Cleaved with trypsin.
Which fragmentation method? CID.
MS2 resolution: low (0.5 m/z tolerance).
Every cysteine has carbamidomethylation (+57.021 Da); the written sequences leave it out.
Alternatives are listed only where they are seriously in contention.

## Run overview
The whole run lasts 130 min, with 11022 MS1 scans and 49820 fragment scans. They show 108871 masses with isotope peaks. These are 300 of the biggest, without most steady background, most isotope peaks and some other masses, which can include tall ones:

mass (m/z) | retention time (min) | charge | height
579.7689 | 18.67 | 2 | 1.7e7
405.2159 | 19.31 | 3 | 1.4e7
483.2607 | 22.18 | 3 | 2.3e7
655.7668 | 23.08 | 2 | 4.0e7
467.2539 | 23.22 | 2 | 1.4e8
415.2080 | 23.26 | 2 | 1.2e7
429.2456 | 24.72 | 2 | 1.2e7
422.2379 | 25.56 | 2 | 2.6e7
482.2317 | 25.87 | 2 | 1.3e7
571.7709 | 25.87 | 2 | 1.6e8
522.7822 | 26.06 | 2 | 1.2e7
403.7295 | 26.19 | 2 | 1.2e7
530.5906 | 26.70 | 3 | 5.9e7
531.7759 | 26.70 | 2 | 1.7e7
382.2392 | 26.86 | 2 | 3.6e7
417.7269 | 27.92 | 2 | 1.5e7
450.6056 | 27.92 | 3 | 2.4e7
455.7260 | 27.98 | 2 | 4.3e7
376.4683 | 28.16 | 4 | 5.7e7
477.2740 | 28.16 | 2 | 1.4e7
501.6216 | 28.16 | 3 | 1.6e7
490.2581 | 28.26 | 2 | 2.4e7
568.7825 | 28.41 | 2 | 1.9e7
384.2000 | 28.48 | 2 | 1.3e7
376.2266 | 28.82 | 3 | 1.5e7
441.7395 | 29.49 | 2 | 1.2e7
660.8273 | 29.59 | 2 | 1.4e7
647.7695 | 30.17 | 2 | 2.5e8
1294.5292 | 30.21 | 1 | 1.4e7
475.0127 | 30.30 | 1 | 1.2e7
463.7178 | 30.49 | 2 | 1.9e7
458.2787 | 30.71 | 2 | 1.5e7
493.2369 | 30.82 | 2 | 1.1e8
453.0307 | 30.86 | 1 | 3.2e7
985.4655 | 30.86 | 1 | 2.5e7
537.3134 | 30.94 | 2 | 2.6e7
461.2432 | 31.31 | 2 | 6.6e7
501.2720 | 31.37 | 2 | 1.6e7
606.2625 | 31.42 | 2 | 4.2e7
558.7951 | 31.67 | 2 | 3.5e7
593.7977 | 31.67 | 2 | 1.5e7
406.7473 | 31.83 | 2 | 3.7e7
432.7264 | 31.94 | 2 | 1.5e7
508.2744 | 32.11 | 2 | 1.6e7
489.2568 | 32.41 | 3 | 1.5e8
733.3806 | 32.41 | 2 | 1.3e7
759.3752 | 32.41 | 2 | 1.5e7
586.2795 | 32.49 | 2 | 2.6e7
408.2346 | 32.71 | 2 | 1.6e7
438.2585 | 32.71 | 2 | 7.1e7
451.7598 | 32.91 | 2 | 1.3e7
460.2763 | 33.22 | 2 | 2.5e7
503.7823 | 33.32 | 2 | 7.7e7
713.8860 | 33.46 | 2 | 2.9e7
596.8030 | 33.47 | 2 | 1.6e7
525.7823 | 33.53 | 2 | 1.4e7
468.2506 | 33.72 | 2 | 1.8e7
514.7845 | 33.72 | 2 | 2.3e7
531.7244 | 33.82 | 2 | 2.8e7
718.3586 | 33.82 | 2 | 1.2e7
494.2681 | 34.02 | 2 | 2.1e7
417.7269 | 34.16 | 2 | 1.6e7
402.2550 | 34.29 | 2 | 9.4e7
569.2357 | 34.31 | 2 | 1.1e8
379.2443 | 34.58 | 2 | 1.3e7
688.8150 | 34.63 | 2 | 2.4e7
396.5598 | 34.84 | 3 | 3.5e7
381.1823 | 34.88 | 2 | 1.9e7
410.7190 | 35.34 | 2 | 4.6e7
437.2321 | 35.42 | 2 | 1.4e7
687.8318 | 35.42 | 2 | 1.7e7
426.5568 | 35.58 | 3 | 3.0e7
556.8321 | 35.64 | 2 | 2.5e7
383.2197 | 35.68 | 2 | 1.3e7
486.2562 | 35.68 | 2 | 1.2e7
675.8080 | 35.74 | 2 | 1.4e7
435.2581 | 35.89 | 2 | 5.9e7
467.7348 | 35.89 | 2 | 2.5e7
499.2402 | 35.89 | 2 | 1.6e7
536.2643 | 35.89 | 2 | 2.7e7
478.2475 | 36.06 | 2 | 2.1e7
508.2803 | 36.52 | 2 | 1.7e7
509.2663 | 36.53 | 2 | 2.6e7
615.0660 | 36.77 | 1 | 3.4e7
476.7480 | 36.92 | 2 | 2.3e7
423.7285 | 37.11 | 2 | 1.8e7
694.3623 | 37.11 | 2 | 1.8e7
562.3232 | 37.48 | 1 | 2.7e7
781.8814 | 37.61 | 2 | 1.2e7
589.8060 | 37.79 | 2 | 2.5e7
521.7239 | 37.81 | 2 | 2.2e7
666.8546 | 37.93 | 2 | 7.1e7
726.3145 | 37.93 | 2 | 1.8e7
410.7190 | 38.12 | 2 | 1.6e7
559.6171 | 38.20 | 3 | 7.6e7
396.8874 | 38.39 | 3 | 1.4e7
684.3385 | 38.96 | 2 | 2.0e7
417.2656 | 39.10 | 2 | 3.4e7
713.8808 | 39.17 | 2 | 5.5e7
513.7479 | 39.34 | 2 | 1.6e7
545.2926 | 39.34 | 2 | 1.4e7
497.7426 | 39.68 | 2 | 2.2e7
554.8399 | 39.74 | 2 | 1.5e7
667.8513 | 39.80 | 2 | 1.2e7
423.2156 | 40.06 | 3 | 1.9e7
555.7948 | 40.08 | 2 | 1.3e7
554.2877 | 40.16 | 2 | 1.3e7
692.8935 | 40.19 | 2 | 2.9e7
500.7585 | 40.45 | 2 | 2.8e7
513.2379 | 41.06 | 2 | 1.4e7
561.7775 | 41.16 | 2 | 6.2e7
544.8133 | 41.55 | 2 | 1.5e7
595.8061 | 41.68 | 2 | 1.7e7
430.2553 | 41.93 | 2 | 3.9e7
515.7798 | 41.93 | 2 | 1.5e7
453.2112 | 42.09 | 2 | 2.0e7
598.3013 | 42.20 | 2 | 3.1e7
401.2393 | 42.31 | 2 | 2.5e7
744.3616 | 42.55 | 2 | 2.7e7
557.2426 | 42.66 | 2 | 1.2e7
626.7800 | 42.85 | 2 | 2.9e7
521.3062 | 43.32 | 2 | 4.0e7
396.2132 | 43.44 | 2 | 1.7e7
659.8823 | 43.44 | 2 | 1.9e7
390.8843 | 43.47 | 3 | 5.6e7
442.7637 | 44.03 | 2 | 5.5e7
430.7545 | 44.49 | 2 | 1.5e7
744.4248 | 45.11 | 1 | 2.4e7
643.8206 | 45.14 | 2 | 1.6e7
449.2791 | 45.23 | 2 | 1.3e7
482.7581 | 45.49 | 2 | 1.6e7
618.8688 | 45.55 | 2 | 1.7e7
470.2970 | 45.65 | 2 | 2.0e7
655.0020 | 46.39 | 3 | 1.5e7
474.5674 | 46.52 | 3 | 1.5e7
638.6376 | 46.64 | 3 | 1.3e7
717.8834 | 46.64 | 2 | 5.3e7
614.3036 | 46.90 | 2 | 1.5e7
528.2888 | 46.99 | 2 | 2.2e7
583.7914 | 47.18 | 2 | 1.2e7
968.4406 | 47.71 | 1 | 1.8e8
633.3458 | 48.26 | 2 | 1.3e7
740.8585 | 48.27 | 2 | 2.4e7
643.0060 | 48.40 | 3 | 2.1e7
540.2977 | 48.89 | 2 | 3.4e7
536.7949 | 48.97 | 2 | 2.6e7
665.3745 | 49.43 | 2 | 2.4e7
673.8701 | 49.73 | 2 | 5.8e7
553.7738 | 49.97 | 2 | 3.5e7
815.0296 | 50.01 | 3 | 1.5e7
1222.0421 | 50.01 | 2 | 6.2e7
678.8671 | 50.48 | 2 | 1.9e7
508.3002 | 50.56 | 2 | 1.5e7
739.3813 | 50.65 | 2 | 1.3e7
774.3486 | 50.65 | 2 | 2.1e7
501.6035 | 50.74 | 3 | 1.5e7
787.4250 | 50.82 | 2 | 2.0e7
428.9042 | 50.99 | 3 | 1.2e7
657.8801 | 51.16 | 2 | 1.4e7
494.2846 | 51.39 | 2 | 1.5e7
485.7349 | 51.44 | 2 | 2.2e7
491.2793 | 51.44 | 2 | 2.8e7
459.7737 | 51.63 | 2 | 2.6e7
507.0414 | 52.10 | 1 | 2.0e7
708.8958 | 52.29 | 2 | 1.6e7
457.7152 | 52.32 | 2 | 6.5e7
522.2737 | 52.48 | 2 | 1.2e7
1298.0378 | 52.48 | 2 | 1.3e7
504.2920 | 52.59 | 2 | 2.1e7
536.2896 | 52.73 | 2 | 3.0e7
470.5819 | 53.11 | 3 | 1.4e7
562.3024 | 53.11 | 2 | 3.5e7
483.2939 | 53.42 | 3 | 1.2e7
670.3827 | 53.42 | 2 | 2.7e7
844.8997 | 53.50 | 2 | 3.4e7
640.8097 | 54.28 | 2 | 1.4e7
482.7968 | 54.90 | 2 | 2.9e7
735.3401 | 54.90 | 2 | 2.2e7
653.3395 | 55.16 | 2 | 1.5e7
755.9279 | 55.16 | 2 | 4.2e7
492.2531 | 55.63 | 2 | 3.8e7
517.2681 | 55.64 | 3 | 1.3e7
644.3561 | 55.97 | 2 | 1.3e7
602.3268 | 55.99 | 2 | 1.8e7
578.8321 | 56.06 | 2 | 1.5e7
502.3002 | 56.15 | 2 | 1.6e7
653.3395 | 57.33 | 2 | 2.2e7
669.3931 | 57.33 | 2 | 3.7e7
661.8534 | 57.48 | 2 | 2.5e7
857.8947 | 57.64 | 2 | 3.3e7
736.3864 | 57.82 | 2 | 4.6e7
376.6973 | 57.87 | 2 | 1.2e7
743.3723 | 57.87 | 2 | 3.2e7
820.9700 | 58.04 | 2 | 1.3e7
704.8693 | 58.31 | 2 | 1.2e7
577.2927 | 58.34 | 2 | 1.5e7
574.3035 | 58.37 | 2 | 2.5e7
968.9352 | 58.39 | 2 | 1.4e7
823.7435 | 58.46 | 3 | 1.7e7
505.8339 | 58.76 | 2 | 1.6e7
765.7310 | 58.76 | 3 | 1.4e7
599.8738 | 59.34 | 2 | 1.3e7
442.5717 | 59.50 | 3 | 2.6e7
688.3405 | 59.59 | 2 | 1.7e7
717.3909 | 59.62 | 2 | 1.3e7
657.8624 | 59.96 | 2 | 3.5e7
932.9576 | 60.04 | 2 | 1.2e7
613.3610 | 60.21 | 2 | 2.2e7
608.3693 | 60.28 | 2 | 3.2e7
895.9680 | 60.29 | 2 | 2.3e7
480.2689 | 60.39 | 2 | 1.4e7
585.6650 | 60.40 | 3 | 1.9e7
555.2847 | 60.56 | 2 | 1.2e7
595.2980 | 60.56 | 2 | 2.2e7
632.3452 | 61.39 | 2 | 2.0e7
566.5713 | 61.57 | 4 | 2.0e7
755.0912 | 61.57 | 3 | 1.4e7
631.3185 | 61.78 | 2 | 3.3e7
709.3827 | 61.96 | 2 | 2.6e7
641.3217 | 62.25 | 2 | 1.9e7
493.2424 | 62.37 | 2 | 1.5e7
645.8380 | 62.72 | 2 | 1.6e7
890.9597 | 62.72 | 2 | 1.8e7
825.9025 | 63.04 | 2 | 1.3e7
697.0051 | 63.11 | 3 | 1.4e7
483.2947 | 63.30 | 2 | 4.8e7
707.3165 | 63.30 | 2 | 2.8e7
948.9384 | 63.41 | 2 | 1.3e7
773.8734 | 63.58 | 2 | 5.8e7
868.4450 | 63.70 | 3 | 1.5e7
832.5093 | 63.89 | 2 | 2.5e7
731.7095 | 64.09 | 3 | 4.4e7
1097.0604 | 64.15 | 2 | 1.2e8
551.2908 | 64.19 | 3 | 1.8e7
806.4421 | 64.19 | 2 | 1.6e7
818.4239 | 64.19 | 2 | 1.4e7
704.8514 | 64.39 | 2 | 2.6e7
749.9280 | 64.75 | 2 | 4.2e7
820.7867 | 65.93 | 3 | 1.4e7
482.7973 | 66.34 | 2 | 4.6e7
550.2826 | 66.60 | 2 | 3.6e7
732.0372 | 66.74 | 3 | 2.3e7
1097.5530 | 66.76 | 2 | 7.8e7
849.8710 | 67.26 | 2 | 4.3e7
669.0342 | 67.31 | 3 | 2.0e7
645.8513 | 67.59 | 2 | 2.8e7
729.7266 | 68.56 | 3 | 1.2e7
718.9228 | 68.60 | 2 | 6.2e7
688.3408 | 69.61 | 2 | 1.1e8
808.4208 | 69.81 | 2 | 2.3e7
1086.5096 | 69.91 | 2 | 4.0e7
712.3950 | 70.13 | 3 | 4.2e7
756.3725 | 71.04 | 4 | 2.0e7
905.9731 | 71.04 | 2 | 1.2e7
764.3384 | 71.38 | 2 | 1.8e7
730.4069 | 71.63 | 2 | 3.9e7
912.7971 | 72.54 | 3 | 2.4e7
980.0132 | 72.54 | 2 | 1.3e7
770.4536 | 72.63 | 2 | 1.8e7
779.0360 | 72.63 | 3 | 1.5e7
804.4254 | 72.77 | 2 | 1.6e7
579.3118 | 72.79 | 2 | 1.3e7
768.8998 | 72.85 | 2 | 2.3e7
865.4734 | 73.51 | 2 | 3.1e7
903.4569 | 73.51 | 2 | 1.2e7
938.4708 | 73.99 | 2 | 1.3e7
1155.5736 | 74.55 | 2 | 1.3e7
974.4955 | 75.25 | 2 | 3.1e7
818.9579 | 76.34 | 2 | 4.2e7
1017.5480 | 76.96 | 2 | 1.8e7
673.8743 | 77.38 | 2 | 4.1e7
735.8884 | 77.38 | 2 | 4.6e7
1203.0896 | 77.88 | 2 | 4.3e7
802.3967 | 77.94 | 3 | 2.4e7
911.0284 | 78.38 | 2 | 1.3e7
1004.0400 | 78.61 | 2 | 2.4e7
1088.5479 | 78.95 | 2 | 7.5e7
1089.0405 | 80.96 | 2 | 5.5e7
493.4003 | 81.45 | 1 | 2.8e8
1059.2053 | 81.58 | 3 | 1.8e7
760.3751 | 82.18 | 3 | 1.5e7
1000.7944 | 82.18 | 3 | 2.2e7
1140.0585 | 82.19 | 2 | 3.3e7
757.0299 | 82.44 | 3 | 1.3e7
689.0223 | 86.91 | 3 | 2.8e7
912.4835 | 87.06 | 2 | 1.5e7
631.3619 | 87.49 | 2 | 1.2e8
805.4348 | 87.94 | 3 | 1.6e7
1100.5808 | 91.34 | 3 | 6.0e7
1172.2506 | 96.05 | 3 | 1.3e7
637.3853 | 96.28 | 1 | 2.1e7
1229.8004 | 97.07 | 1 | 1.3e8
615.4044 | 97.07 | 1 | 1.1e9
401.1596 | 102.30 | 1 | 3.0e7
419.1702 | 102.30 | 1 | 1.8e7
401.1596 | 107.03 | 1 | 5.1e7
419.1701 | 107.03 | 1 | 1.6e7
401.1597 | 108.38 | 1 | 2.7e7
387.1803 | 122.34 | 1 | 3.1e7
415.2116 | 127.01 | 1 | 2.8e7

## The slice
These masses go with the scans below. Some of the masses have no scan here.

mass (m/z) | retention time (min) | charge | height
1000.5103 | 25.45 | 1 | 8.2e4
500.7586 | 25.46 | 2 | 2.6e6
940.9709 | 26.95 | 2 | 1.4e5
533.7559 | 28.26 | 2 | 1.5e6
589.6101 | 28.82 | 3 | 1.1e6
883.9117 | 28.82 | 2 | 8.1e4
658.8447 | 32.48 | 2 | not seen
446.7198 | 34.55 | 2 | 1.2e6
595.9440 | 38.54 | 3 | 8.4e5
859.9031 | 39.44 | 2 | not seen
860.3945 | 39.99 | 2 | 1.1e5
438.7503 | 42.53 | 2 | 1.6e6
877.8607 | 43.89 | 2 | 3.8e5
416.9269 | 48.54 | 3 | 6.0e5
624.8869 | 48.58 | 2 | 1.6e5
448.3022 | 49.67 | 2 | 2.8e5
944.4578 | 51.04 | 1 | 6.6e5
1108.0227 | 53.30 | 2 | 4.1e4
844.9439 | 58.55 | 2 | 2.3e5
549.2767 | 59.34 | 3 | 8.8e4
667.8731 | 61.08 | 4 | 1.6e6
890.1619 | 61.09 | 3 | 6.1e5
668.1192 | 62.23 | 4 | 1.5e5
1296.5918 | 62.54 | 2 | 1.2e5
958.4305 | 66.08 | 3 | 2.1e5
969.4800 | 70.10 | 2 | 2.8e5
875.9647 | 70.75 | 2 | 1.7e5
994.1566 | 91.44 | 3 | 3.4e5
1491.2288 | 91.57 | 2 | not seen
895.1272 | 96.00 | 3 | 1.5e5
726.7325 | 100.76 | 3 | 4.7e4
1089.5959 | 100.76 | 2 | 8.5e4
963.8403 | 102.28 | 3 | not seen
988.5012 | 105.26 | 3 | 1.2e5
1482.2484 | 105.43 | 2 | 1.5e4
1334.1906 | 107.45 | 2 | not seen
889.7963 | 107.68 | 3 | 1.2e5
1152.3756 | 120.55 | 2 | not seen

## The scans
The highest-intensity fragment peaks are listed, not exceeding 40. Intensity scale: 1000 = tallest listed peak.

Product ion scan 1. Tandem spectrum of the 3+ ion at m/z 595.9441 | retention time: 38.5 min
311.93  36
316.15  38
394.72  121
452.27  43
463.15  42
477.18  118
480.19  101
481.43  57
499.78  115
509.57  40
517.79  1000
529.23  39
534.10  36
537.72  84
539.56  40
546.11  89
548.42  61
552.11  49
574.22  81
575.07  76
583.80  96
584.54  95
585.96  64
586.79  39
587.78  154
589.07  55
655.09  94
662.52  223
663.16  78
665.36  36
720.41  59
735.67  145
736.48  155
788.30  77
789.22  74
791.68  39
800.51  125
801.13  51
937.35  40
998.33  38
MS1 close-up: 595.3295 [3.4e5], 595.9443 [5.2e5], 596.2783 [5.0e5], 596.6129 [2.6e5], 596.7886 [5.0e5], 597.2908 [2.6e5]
Putative IDs: {"ADEFEYKDPVDGSVSK": "90%"}
Interpreted peaks:
  394.72 y8++
  452.27 y9++
  463.15 b4+
  477.18 y5+
  499.78 b8++
  548.42 b9++
  574.22 b5-H2O+ or y6-H2O+
  655.09 b11++
  662.52 y12++
  735.67 y13++
  788.30 y8+
  800.51 y14++
  998.33 b8+

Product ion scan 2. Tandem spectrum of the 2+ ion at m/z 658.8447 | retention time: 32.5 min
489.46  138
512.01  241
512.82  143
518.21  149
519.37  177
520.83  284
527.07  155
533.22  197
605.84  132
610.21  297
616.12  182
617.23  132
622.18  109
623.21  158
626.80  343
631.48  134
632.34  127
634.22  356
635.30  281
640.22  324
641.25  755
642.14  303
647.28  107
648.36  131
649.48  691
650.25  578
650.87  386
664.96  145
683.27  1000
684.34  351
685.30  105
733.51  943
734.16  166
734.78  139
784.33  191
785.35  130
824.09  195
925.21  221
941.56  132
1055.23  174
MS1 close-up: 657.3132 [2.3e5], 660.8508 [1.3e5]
Putative IDs: {"YLQQTPPLN(deam)GGK": "25%", "something else": "75%"}
Interpreted peaks:
  520.83 y10++
  533.22 b4+
  616.12 b5-H2O+
  634.22 b5+
  649.48 parent-H2O++
  683.27 y7+
  684.34 y7+ isotope
  784.33 y8+
  941.56 b8+

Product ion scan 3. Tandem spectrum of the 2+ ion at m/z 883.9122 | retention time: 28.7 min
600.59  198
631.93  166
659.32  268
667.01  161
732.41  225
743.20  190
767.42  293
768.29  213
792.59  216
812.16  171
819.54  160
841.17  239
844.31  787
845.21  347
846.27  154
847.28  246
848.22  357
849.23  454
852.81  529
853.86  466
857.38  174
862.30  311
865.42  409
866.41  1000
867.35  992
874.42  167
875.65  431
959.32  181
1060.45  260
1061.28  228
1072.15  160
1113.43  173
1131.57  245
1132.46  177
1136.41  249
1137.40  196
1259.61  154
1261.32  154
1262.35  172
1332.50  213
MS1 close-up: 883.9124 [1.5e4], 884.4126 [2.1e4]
Putative IDs: {"MTAMSNATDNANELKR": "99%"}
Interpreted peaks:
  659.32 y5+
  667.01 y12++
  732.41 y13++
  844.31 y7+
  845.21 y7+ isotope
  875.65 parent-NH3++
  959.32 y8+
  1060.45 y9+
  1113.43 y10-H2O+
  1131.57 y10+
  1132.46 y10+ isotope
  1332.50 y12+

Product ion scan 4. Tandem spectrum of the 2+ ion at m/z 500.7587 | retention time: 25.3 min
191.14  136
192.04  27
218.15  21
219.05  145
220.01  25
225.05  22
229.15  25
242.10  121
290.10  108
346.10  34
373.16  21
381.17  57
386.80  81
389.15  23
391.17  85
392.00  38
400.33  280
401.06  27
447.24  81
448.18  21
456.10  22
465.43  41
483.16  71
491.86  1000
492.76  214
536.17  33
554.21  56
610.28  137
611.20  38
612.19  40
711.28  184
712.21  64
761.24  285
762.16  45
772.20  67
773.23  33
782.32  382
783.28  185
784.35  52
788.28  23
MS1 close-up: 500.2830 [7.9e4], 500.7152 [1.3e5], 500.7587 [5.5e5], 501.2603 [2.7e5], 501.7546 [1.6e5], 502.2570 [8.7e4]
Putative IDs: {"AFATYTQAK": "99%"}
Interpreted peaks:
  191.14 a2+
  218.15 y2+
  219.05 b2+
  290.10 b3+
  346.10 y3+
  373.16 b4-H2O+
  391.17 b4+
  447.24 y4+
  448.18 y4+ isotope
  491.86 parent-H2O++
  536.17 b5-H2O+
  554.21 b5+
  610.28 y5+
  611.20 y5+ isotope
  711.28 y6+
  712.21 y6+ isotope
  782.32 y7+

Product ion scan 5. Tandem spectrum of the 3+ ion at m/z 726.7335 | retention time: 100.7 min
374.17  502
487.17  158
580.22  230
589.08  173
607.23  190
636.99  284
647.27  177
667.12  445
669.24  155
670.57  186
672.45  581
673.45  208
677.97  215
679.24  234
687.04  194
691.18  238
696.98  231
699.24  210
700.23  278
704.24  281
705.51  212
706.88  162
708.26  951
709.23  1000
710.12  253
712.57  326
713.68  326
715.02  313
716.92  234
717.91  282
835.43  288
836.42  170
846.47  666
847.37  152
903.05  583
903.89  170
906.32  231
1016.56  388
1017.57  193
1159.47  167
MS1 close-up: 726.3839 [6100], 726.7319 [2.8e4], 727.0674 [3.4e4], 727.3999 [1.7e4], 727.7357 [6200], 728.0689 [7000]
Putative IDs: {"VDQNTLFDLILAANYLNIK": "90%"}
Interpreted peaks:
  374.17 y3+
  487.17 y4+
  580.22 b10++
  636.99 b11++
  672.45 b12++
  708.26 b13++
  835.43 y7+
  836.42 y7+ isotope
  846.47 b15++
  903.05 b16++
  906.32 y8+
  1016.56 b18++
  1159.47 b10+

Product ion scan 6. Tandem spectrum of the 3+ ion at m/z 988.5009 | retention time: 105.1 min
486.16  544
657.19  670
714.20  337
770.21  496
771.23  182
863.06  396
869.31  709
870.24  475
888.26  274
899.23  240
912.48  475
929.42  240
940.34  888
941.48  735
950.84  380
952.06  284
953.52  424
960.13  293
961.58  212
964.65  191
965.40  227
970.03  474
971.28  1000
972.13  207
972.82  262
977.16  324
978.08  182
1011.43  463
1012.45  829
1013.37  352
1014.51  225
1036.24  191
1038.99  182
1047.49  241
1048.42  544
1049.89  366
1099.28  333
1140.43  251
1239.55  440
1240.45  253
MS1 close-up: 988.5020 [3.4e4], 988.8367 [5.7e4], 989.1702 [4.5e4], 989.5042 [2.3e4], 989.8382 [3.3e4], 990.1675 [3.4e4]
Putative IDs: {"(ac)-AATEELIVAAEVPVALAEETEAGGNPGAGGK": "90%"}
Interpreted peaks:
  486.16 y6+
  657.19 y8+ or b6+
  714.20 y9+
  770.21 b7+
  771.23 b7+ isotope
  863.06 y19++
  869.31 b8+
  870.24 b8+ isotope
  912.48 y20++
  940.34 b9+
  977.16 y21++
  1011.43 b10+
  1012.45 y22++
  1038.99 y23-H2O++
  1048.42 y23++
  1140.43 b11+
  1239.55 b12+ or b25++

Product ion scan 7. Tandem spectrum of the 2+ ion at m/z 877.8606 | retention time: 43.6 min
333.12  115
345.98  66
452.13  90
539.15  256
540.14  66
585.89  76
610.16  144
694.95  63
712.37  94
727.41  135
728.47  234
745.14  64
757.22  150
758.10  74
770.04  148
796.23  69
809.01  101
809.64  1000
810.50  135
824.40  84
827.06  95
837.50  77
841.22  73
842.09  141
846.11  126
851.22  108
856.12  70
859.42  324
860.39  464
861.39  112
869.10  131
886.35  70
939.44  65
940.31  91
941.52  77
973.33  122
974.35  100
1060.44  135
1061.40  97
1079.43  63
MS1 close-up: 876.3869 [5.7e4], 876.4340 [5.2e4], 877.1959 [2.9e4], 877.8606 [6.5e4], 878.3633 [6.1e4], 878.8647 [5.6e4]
Putative IDs: {"SEYEDASSEFASGYGR": "99%"}
Interpreted peaks:
  452.13 y4+
  539.15 y5+
  540.14 y5+ isotope
  610.16 y6+
  757.22 y7+
  758.10 y7+ isotope
  770.04 y14++
  841.22 a8+
  851.22 b8-H2O+
  886.35 y8+
  973.33 y9+
  1060.44 y10+
  1061.40 y10+ isotope

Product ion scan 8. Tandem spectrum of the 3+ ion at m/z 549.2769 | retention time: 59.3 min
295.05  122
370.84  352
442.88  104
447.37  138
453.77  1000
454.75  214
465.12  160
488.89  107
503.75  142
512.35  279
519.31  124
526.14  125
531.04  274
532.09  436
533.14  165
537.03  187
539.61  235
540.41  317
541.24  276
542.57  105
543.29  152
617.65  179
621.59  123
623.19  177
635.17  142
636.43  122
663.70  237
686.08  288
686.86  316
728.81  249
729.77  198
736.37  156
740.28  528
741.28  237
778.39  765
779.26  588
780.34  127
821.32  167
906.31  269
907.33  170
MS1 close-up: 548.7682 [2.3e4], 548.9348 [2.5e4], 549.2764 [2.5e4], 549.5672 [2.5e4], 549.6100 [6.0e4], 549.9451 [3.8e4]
Putative IDs: {"HVLDFQPGEAFMVR": "99%"}
Interpreted peaks:
  370.84 b6++
  453.77 y8++
  465.12 b4+
  512.35 b9++
  543.29 parent-H2O+++
  621.59 b11++
  623.19 y5+
  686.86 b12++
  736.37 b13++
  740.28 b6+
  741.28 b6+ isotope
  906.31 y8+
  907.33 y8+ isotope

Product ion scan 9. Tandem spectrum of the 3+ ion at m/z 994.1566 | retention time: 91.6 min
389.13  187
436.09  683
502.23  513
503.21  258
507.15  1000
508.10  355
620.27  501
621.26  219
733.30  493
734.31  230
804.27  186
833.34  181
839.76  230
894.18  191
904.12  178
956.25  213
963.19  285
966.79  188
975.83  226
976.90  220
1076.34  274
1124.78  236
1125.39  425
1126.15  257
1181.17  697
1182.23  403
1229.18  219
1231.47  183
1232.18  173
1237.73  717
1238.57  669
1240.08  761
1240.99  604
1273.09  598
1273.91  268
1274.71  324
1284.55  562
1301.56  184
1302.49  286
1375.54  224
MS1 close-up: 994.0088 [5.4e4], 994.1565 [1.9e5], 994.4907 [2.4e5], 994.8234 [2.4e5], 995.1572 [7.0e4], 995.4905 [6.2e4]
Putative IDs: {"IAAFVPNDGCLNFIEENDEVLIAGFGR": "90%"}
Interpreted peaks:
  436.09 y4+
  502.23 b5+
  507.15 y5+
  508.10 y5+ isotope
  620.27 y6+
  621.26 y6+ isotope
  733.30 y7+
  734.31 y7+ isotope
  1076.34 y10+
  1124.78 b20++
  1181.17 b21++
  1231.47 y22-NH3++ or y22-H2O++
  1237.73 b22++
  1240.08 y22++
  1273.09 b23++
  1301.56 b24++ or y12-H2O+
  1302.49 y12-NH3+
  1375.54 b25++

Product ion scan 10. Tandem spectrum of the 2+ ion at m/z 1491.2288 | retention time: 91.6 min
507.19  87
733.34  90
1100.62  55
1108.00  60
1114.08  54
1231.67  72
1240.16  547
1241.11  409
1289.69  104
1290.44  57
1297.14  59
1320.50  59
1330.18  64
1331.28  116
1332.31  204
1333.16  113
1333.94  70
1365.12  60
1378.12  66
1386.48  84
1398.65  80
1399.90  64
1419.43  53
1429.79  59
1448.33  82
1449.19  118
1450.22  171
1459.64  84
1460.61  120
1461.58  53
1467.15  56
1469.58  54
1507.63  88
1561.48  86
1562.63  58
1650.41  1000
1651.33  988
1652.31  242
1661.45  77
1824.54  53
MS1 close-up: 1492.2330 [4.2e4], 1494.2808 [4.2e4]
Putative IDs: {"IAAFVPNDGCLNFIEENDEVLIAGFGR isolated at M+1": "80%", "something else": "20%"}
Interpreted peaks:
  507.19 y5+
  733.34 y7+
  1240.16 y22++
  1289.69 y23++
  1398.65 y25++
  1419.43 b13+
  1448.33 y13+
  1561.48 y14+
  1562.63 y14+ isotope
  1661.45 b15+

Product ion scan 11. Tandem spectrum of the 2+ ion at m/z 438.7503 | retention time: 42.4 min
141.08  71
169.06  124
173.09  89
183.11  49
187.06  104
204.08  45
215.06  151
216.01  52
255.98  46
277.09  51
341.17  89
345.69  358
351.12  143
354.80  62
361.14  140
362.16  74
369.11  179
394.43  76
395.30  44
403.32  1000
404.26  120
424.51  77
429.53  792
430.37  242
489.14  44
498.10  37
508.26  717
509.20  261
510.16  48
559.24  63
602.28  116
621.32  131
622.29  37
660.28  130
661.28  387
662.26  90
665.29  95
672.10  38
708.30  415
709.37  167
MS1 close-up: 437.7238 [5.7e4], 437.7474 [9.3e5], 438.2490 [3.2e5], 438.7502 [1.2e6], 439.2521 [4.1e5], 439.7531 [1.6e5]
Putative IDs: {"APSIFSVR": "99%"}
Interpreted peaks:
  141.08 a2+
  169.06 b2+
  255.98 b3+
  341.17 a4+
  345.69 y6-H2O++
  351.12 b4-H2O+
  354.80 y6++
  361.14 y3+
  369.11 b4+
  403.32 y7++
  429.53 parent-H2O++
  508.26 y4+
  509.20 y4+ isotope
  621.32 y5+
  622.29 y5+ isotope
  708.30 y6+
  709.37 y6+ isotope

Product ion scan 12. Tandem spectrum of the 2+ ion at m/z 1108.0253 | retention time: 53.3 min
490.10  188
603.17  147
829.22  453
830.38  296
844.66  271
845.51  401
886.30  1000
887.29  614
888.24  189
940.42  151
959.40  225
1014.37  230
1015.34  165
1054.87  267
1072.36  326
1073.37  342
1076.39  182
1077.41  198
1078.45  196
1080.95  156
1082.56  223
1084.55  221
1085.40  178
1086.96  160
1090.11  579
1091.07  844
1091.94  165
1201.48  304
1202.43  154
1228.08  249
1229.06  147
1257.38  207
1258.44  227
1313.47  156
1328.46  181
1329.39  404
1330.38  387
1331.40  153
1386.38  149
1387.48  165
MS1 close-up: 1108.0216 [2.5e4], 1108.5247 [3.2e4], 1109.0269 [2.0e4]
Putative IDs: {"ATLTELEEANEQGPELDEAR": "90%"}
Interpreted peaks:
  490.10 y4+
  603.17 y5+
  829.22 y7+
  830.38 y7+ isotope
  886.30 y8+
  940.42 b9-H2O+
  1014.37 y9+
  1015.34 y9+ isotope
  1072.36 b10+
  1201.48 b11+
  1202.43 b11+ isotope
  1257.38 y11+
  1328.46 y12+
  1329.39 b12+
  1330.38 b12+ isotope
  1386.38 b13+

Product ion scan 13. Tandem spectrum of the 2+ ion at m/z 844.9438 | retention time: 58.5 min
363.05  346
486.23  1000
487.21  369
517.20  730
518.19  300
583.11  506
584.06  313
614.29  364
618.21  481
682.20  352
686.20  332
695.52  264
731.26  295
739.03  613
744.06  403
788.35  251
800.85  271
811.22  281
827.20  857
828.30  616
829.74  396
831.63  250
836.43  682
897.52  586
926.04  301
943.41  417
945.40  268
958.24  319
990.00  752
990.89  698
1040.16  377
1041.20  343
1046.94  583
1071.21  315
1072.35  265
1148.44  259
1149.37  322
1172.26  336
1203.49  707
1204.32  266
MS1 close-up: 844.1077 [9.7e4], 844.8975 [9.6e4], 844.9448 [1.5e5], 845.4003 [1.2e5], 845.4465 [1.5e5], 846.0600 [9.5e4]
Putative IDs: {"DSQGADTAVLLTGATIR": "90%"}
Interpreted peaks:
  517.20 y5+
  518.19 y5+ isotope
  618.21 y6+
  731.26 y7+
  744.06 y15++
  943.41 y9+
  958.24 b10+
  1071.21 b11+
  1072.35 b11+ isotope
  1172.26 b12+

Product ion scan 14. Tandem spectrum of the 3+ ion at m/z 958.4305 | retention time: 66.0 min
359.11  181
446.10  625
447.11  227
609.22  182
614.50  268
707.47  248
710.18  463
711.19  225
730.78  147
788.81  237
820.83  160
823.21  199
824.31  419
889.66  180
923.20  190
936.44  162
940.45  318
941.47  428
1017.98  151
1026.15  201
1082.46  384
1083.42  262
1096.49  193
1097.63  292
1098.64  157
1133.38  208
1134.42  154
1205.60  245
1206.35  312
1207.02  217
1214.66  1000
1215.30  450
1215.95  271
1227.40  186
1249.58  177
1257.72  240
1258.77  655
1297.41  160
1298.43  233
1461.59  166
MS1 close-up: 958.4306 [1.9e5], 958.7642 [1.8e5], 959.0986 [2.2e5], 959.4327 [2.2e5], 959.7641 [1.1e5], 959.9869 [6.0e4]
Putative IDs: {"DSCPDKPDAQIWYNSCLLTYSPDK": "90%"}
Interpreted peaks:
  359.11 y3+
  446.10 y4+
  447.11 y4+ isotope
  609.22 y5+
  614.50 b11++
  707.47 b12++
  710.18 y6+
  711.19 y6+ isotope
  730.78 y12++
  788.81 b13++
  823.21 y7+
  824.31 y13++
  889.66 b15++
  936.44 y8+
  1026.15 b17++
  1082.46 b18++
  1096.49 y9+
  1133.38 b19++
  1205.60 b20-H2O++
  1214.66 b20++
  1227.40 b11+
  1297.41 y11+

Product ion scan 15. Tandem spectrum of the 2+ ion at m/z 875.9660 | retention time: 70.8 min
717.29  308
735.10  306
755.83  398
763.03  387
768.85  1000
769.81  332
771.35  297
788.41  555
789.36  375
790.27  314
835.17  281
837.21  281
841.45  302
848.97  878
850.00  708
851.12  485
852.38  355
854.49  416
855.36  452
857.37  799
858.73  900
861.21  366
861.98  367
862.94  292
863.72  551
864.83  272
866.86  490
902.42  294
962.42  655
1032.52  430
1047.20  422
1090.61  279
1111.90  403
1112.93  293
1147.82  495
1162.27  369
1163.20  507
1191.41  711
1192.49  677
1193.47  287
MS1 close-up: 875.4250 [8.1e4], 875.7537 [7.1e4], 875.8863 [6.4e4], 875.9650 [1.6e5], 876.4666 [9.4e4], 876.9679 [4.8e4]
Putative IDs: {"LISFVTQLNDSLTDGK": "90%"}
Interpreted peaks:
  735.10 y7+
  763.03 y14++
  771.35 b7-H2O+
  866.86 parent-H2O++
  902.42 b8+
  962.42 y9+
  1090.61 y10+
  1191.41 y11+
  1192.49 y11+ isotope

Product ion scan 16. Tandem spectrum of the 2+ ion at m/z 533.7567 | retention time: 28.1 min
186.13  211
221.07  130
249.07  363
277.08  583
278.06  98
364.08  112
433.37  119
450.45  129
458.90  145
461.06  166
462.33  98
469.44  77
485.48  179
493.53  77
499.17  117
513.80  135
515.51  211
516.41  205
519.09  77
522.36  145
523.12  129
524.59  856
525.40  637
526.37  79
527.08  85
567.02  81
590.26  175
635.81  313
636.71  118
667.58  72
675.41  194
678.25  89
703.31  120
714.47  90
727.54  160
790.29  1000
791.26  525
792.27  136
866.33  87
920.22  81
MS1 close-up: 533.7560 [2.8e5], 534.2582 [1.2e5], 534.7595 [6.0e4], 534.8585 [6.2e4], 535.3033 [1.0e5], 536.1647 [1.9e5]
Putative IDs: {"FESLEDAQK": "99%"}
Interpreted peaks:
  249.07 a2+
  277.08 b2+
  364.08 b3+
  461.06 y4+
  524.59 parent-H2O++
  590.26 y5+
  703.31 y6+
  790.29 y7+
  791.26 y7+ isotope
  920.22 b8+

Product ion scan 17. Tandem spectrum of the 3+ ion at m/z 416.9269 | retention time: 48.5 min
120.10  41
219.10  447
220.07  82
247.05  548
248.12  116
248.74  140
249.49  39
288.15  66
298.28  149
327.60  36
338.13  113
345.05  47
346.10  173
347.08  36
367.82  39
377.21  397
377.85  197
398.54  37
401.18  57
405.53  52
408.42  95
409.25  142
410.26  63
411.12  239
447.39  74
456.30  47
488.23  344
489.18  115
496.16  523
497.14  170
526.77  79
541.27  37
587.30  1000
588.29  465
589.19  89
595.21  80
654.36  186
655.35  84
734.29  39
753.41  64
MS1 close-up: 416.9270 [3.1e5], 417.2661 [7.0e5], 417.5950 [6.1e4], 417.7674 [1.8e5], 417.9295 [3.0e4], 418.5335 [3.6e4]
Putative IDs: {"KLLVSLVSAYR": "99%"}
Interpreted peaks:
  248.74 y4++
  298.28 y5++
  327.60 b6++
  338.13 y2+
  346.10 y6-NH3++ or y6-H2O++
  377.21 b7++
  409.25 y3+
  411.12 parent-H2O+++
  456.30 b9++
  496.16 y4+
  497.14 y4+ isotope
  541.27 b5+
  595.21 y5+
  654.36 b6+
  655.35 b6+ isotope
  753.41 b7+

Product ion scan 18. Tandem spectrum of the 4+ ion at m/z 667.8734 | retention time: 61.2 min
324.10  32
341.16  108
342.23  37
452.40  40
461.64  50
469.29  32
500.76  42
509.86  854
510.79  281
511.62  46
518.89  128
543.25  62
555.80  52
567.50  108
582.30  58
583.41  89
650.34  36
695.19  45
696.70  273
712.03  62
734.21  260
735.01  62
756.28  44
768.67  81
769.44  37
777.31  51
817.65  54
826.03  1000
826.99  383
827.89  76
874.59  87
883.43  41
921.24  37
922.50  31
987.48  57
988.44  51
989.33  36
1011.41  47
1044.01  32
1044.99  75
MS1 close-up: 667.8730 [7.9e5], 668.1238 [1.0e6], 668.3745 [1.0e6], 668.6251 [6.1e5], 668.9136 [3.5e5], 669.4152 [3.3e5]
Putative IDs: {"AVEKPIYNHVTGLLDPPELIQPPK": "90%"}
Interpreted peaks:
  341.16 y3+
  469.29 y4+
  509.86 y9++
  567.50 y10++ or b10-H2O++
  582.30 y5+
  583.41 b16+++
  696.70 b19+++
  712.03 b13++
  734.21 b20+++
  768.67 b14++
  826.03 b15++
  874.59 b16++
  987.48 b18++
  1044.01 b19++

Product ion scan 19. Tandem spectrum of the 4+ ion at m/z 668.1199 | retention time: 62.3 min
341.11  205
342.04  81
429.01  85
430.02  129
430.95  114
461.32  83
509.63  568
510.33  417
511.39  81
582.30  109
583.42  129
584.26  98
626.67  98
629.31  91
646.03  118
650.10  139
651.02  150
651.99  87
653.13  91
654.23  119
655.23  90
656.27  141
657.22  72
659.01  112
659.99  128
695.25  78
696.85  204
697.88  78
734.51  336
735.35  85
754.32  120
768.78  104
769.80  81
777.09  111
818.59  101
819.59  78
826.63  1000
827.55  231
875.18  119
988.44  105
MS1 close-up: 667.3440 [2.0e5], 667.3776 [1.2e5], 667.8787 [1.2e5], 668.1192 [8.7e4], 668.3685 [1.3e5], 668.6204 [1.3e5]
Relative to scan 18, this peptide measures about 0.99 Da heavier. The peaks in common include scan 18's b14++, b20+++, y3+, y5+ and y9++.
Putative IDs: {"AVEKPIYN(deam)HVTGLLDPPELIQPPK": "55%", "something else": "45%"}
Interpreted peaks:
  341.11 y3+
  461.32 y8++
  509.63 y9++
  582.30 y5+
  656.27 b12++
  695.25 y6+
  734.51 b20+++
  768.78 b14++
  826.63 b15++
  875.18 b16++
  988.44 b18++

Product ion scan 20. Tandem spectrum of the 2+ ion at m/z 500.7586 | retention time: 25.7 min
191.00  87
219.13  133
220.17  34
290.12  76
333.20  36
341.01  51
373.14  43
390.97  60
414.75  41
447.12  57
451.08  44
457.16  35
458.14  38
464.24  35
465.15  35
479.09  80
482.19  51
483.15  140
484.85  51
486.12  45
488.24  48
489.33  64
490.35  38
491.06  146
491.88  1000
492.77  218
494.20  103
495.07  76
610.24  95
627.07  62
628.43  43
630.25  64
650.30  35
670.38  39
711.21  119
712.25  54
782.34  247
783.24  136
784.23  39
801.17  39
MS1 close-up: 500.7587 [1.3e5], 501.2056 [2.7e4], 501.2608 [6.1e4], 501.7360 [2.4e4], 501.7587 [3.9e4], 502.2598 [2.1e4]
Same precursor as scan 4 and at about the same time. The peaks in common include that scan's b2+, b3+, b4+, y4+, y5+, y6+ and y7+.
Putative IDs: {"AFATYTQAK": "99%"}
Interpreted peaks:
  191.00 a2+
  219.13 b2+
  290.12 b3+
  373.14 b4-H2O+
  390.97 b4+
  447.12 y4+
  465.15 y8++
  491.88 parent-H2O++
  610.24 y5+
  711.21 y6+
  712.25 y6+ isotope
  782.34 y7+

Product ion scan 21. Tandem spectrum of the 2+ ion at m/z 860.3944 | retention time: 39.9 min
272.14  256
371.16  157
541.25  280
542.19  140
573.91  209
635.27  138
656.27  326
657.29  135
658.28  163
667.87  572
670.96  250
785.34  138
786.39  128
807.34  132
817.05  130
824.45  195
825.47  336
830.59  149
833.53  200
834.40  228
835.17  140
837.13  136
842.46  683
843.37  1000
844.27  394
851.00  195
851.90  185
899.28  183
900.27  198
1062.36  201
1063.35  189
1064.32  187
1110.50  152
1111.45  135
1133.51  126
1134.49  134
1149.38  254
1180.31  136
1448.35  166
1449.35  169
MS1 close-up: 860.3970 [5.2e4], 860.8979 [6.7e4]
Putative IDs: {"SPTGDEAYNEN(deam)GLVPR": "95%"}
Interpreted peaks:
  272.14 y2+
  371.16 y3+
  541.25 y5+
  656.27 y6+
  657.29 y6+ isotope
  658.28 b7+
  785.34 y7+
  817.05 y15++
  899.28 y8+
  1062.36 y9+
  1133.51 y10+
  1448.35 b14+
  1449.35 b14+ isotope

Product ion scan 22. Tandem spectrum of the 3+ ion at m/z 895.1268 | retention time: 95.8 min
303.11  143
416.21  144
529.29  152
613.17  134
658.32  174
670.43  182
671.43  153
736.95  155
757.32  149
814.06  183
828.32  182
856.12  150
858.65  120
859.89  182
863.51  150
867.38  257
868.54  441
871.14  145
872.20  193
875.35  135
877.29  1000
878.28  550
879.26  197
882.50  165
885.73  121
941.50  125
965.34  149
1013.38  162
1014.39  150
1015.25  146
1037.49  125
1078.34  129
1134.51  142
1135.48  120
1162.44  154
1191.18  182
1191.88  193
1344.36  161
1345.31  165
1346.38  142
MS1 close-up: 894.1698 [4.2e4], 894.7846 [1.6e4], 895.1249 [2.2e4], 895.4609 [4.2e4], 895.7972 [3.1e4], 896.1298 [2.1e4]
Putative IDs: {"DSFGAYIISM(ox)ATAPSDVLAVELLQR": "90%"}
Interpreted peaks:
  303.11 y2+
  416.21 y3+
  529.29 y4+
  613.17 a6+
  658.32 y5+
  670.43 y12++
  757.32 y6+
  828.32 y7+
  867.38 b8+
  872.20 b17++
  941.50 y8+
  965.34 y18++
  1013.38 b20++
  1078.34 b21++
  1134.51 b22++
  1191.18 b23++

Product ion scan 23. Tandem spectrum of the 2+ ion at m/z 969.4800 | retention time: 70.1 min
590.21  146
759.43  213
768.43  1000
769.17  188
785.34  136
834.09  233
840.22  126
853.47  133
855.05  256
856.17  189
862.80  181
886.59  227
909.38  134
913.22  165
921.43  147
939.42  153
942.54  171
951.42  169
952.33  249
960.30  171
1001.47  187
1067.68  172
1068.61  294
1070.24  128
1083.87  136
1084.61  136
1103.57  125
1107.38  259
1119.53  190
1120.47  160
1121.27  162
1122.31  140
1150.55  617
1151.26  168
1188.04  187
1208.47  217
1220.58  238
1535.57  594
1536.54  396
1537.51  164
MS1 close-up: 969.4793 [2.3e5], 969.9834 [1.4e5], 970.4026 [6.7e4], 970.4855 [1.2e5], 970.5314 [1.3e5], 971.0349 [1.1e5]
Putative IDs: {"LTGMPTETFEQISEAVGK": "90%"}
Interpreted peaks:
  590.21 y6+
  768.43 y14++
  1107.38 y10+ or b10+
  1208.47 y11+
  1535.57 y14+
  1536.54 y14+ isotope

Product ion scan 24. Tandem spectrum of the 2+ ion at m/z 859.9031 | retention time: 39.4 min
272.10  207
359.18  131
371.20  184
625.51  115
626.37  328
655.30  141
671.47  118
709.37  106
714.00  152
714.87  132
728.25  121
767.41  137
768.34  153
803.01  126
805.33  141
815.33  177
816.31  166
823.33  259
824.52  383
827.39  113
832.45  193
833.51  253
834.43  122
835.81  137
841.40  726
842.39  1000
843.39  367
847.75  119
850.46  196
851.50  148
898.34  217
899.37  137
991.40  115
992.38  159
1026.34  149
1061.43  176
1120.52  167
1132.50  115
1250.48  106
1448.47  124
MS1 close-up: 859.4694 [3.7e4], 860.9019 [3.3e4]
Putative IDs: {"SPTGDEAYNENGLVPR": "99%"}
Interpreted peaks:
  272.10 y2+
  371.20 y3+
  655.30 y6+
  767.41 y7-NH3+
  898.34 y8+
  899.37 y8+ isotope
  1061.43 y9+
  1132.50 y10+

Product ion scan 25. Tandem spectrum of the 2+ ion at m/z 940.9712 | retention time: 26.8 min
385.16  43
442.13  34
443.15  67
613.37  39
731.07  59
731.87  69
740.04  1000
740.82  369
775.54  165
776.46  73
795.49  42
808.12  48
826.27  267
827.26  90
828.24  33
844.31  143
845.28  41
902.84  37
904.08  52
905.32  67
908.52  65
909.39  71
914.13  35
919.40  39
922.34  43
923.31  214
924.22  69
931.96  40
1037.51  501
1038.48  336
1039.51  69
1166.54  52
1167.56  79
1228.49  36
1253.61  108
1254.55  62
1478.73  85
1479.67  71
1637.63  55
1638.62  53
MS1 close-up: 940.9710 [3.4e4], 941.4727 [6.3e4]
Putative IDs: {"TETAPQSEPQAQAVAQPK": "99%"}
Interpreted peaks:
  385.16 b4-H2O+
  443.15 y4+
  613.37 y6+
  740.04 y14++
  775.54 y15++
  795.49 y8-NH3+
  826.27 b8-H2O+
  844.31 b8+
  845.28 b8+ isotope
  923.31 b9-H2O+
  924.22 b9-H2O+ isotope
  931.96 parent-H2O++
  1037.51 y10+
  1038.48 y10+ isotope
  1166.54 y11+
  1253.61 y12+
  1254.55 y12+ isotope
  1478.73 y14+
  1479.67 y14+ isotope
  1637.63 b16+
  1638.62 b16+ isotope

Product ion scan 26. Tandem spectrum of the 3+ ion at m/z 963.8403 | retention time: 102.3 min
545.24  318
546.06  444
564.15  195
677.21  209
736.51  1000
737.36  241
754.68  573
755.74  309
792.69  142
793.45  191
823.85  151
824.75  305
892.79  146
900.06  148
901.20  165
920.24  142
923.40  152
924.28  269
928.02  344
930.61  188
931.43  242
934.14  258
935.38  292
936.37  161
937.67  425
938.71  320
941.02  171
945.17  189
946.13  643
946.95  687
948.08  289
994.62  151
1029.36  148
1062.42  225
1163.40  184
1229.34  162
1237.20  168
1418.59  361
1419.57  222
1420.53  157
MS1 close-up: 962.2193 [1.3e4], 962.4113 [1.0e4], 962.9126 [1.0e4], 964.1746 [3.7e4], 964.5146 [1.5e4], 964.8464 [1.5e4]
Putative IDs: {"LTPQSLELFEFLPQAIQEQLM(ox)LER": "90%"}
Interpreted peaks:
  564.15 y4+
  677.21 y5+
  736.51 y12++
  792.69 y13++
  931.43 y15++
  1029.36 b9+
  1062.42 y8+
  1163.40 b20++
  1237.20 b21++
  1418.59 b12+
  1419.57 b12+ isotope

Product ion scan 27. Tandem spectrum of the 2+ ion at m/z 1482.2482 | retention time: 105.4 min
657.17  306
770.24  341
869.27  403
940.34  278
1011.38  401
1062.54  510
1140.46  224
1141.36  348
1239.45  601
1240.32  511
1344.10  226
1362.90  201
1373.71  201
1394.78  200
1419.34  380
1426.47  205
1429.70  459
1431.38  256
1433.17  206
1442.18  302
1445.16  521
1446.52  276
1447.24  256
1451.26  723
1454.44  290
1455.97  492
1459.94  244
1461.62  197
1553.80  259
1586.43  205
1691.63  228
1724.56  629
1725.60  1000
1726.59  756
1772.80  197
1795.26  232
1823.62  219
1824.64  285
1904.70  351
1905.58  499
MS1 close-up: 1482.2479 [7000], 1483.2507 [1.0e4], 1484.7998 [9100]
Same neutral mass as scan 6, at another charge and at about the same time. Recurring here: scan 6's b7+, b8+, b9+, b10+ and b11+.
Putative IDs: {"(ac)-AATEELIVAAEVPVALAEETEAGGNPGAGGK": "60%", "something else": "40%"}
Interpreted peaks:
  657.17 y8+ or b6+
  770.24 b7+
  869.27 b8+
  940.34 b9+
  1011.38 b10+
  1140.46 b11+
  1239.45 b12+
  1240.32 b12+ isotope
  1724.56 y19+
  1823.62 y20+
  1824.64 y20+ isotope

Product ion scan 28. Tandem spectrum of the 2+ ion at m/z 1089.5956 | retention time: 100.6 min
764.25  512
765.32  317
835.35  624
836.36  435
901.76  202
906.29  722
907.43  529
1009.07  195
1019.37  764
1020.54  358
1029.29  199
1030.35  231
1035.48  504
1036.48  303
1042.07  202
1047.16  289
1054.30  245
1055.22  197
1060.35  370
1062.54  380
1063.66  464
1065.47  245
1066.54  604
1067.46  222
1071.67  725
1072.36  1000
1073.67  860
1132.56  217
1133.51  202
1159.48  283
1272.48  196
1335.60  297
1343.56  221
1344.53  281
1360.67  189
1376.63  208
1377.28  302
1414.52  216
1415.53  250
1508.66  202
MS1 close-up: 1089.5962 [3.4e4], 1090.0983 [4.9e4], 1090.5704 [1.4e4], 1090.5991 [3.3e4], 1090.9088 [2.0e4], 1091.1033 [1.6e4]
The same neutral mass as scan 5, in a different charge state and at about the same time. Recurring here: that scan's b10+, y7+ and y8+.
Putative IDs: {"VDQNTLFDLILAANYLNIK": "90%"}
Interpreted peaks:
  764.25 y6+
  765.32 y6+ isotope
  835.35 y7+
  836.36 y7+ isotope
  906.29 y8+
  907.43 y8+ isotope
  1019.37 y9+
  1020.54 y9+ isotope
  1029.29 b9-NH3+
  1132.56 y10+
  1159.48 b10+
  1272.48 b11+
  1343.56 b12+
  1360.67 y12+
  1414.52 b13+

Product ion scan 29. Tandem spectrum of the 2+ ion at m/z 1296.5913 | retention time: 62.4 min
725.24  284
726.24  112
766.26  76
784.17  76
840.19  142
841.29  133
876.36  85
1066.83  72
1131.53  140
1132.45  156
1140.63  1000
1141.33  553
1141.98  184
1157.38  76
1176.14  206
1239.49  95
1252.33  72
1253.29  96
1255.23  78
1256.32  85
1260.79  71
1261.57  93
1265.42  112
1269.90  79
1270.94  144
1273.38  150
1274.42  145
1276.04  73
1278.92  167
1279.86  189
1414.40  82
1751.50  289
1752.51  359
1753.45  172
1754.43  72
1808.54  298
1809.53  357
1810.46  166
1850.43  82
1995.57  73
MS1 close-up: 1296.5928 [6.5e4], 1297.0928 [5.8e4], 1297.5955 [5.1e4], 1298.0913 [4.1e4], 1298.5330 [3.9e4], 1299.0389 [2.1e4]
Putative IDs: {"AGLAPSTWGPPGSGTNWDDGYGTTAR": "90%"}
Interpreted peaks:
  725.24 y7+
  726.24 y7+ isotope
  766.26 b8-H2O+
  784.17 b8+
  840.19 y8+
  876.36 y17++
  1131.53 y22-H2O++
  1140.63 y22++
  1141.33 y10+
  1176.14 y23++
  1255.23 y11+
  1260.79 y25++
  1751.50 y17+
  1752.51 b18+
  1753.45 b18+ isotope
  1808.54 y18+
  1809.53 y18+ isotope

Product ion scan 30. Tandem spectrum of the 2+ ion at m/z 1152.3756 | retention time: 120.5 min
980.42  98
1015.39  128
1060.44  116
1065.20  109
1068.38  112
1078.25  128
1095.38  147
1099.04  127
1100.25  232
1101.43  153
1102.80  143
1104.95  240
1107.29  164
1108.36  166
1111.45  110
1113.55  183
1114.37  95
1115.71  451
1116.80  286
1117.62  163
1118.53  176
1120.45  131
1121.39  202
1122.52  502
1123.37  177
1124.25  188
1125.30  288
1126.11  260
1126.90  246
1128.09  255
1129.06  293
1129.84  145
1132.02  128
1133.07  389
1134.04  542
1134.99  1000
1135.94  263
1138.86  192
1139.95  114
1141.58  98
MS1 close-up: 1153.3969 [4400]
Putative IDs: none found

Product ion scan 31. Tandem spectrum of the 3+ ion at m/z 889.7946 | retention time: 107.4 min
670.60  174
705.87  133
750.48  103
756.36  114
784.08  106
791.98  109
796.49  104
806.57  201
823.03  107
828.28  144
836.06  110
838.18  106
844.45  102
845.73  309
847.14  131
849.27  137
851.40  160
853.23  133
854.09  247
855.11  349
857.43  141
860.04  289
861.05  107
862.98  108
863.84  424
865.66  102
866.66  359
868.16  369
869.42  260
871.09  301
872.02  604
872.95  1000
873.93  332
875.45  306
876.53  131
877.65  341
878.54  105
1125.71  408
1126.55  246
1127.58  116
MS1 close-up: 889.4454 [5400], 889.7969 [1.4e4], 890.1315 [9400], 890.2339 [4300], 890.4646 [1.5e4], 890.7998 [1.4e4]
Putative IDs: {"DSFGAYIISMATAPSDVLAVELLQR": "90%"}
Interpreted peaks:
  670.60 y12++
  705.87 y13++
  756.36 y14++
  791.98 y15++
  855.11 b17-H2O++
  857.43 y16++
  863.84 b17++

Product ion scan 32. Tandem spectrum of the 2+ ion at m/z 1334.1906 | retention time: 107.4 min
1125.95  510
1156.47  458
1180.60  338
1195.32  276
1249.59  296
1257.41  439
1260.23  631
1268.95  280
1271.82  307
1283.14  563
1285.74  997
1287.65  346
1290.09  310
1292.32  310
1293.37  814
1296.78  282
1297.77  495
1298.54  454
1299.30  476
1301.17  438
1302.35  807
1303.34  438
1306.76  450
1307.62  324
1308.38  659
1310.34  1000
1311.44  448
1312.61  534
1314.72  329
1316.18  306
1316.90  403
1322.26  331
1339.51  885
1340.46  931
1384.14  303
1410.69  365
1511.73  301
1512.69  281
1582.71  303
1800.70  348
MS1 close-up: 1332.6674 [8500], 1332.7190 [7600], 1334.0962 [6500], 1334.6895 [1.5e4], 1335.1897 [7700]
Putative IDs: {"DSFGAYIISMATAPSDVLAVELLQR": "65%", "something else": "35%"}
Interpreted peaks:
  1156.47 b11+
  1257.41 b12+
  1339.51 y12+
  1340.46 y12+ isotope
  1410.69 y13+
  1511.73 y14+
  1582.71 y15+
  1800.70 y17+

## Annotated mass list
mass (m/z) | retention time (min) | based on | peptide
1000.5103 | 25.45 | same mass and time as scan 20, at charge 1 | AFATYTQAK
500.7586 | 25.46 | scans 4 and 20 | AFATYTQAK
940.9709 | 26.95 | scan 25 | TETAPQSEPQAQAVAQPK
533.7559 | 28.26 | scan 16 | FESLEDAQK
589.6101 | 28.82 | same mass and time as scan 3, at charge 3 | MTAMSNATDNANELKR
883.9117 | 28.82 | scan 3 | MTAMSNATDNANELKR
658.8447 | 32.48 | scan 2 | YLQQTPPLN(deam)GGK (only a guess)
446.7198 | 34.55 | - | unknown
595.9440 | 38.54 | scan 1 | ADEFEYKDPVDGSVSK
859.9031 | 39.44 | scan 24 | SPTGDEAYNENGLVPR
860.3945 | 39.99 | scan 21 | SPTGDEAYNEN(deam)GLVPR
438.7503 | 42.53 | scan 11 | APSIFSVR
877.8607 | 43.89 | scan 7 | SEYEDASSEFASGYGR
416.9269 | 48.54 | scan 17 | KLLVSLVSAYR
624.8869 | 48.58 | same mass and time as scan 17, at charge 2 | KLLVSLVSAYR
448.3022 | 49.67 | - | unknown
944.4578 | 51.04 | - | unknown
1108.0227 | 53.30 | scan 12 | ATLTELEEANEQGPELDEAR
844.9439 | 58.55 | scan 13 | DSQGADTAVLLTGATIR
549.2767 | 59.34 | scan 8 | HVLDFQPGEAFMVR
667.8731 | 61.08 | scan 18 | AVEKPIYNHVTGLLDPPELIQPPK
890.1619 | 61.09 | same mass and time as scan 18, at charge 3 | AVEKPIYNHVTGLLDPPELIQPPK
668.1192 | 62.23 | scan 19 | AVEKPIYN(deam)HVTGLLDPPELIQPPK (uncertain)
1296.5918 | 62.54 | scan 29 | AGLAPSTWGPPGSGTNWDDGYGTTAR
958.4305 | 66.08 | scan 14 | DSCPDKPDAQIWYNSCLLTYSPDK
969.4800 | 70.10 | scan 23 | LTGMPTETFEQISEAVGK
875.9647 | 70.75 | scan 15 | LISFVTQLNDSLTDGK
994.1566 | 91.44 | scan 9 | IAAFVPNDGCLNFIEENDEVLIAGFGR
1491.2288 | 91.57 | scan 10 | IAAFVPNDGCLNFIEENDEVLIAGFGR isolated at M+1 (uncertain)
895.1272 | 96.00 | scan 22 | DSFGAYIISM(ox)ATAPSDVLAVELLQR
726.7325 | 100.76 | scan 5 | VDQNTLFDLILAANYLNIK
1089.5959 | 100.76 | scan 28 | VDQNTLFDLILAANYLNIK
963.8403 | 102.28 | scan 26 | LTPQSLELFEFLPQAIQEQLM(ox)LER
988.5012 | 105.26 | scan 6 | (ac)-AATEELIVAAEVPVALAEETEAGGNPGAGGK
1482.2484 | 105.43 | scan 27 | (ac)-AATEELIVAAEVPVALAEETEAGGNPGAGGK (uncertain)
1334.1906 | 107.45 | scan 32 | DSFGAYIISMATAPSDVLAVELLQR (uncertain)
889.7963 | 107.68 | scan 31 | DSFGAYIISMATAPSDVLAVELLQR
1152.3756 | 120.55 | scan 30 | unknown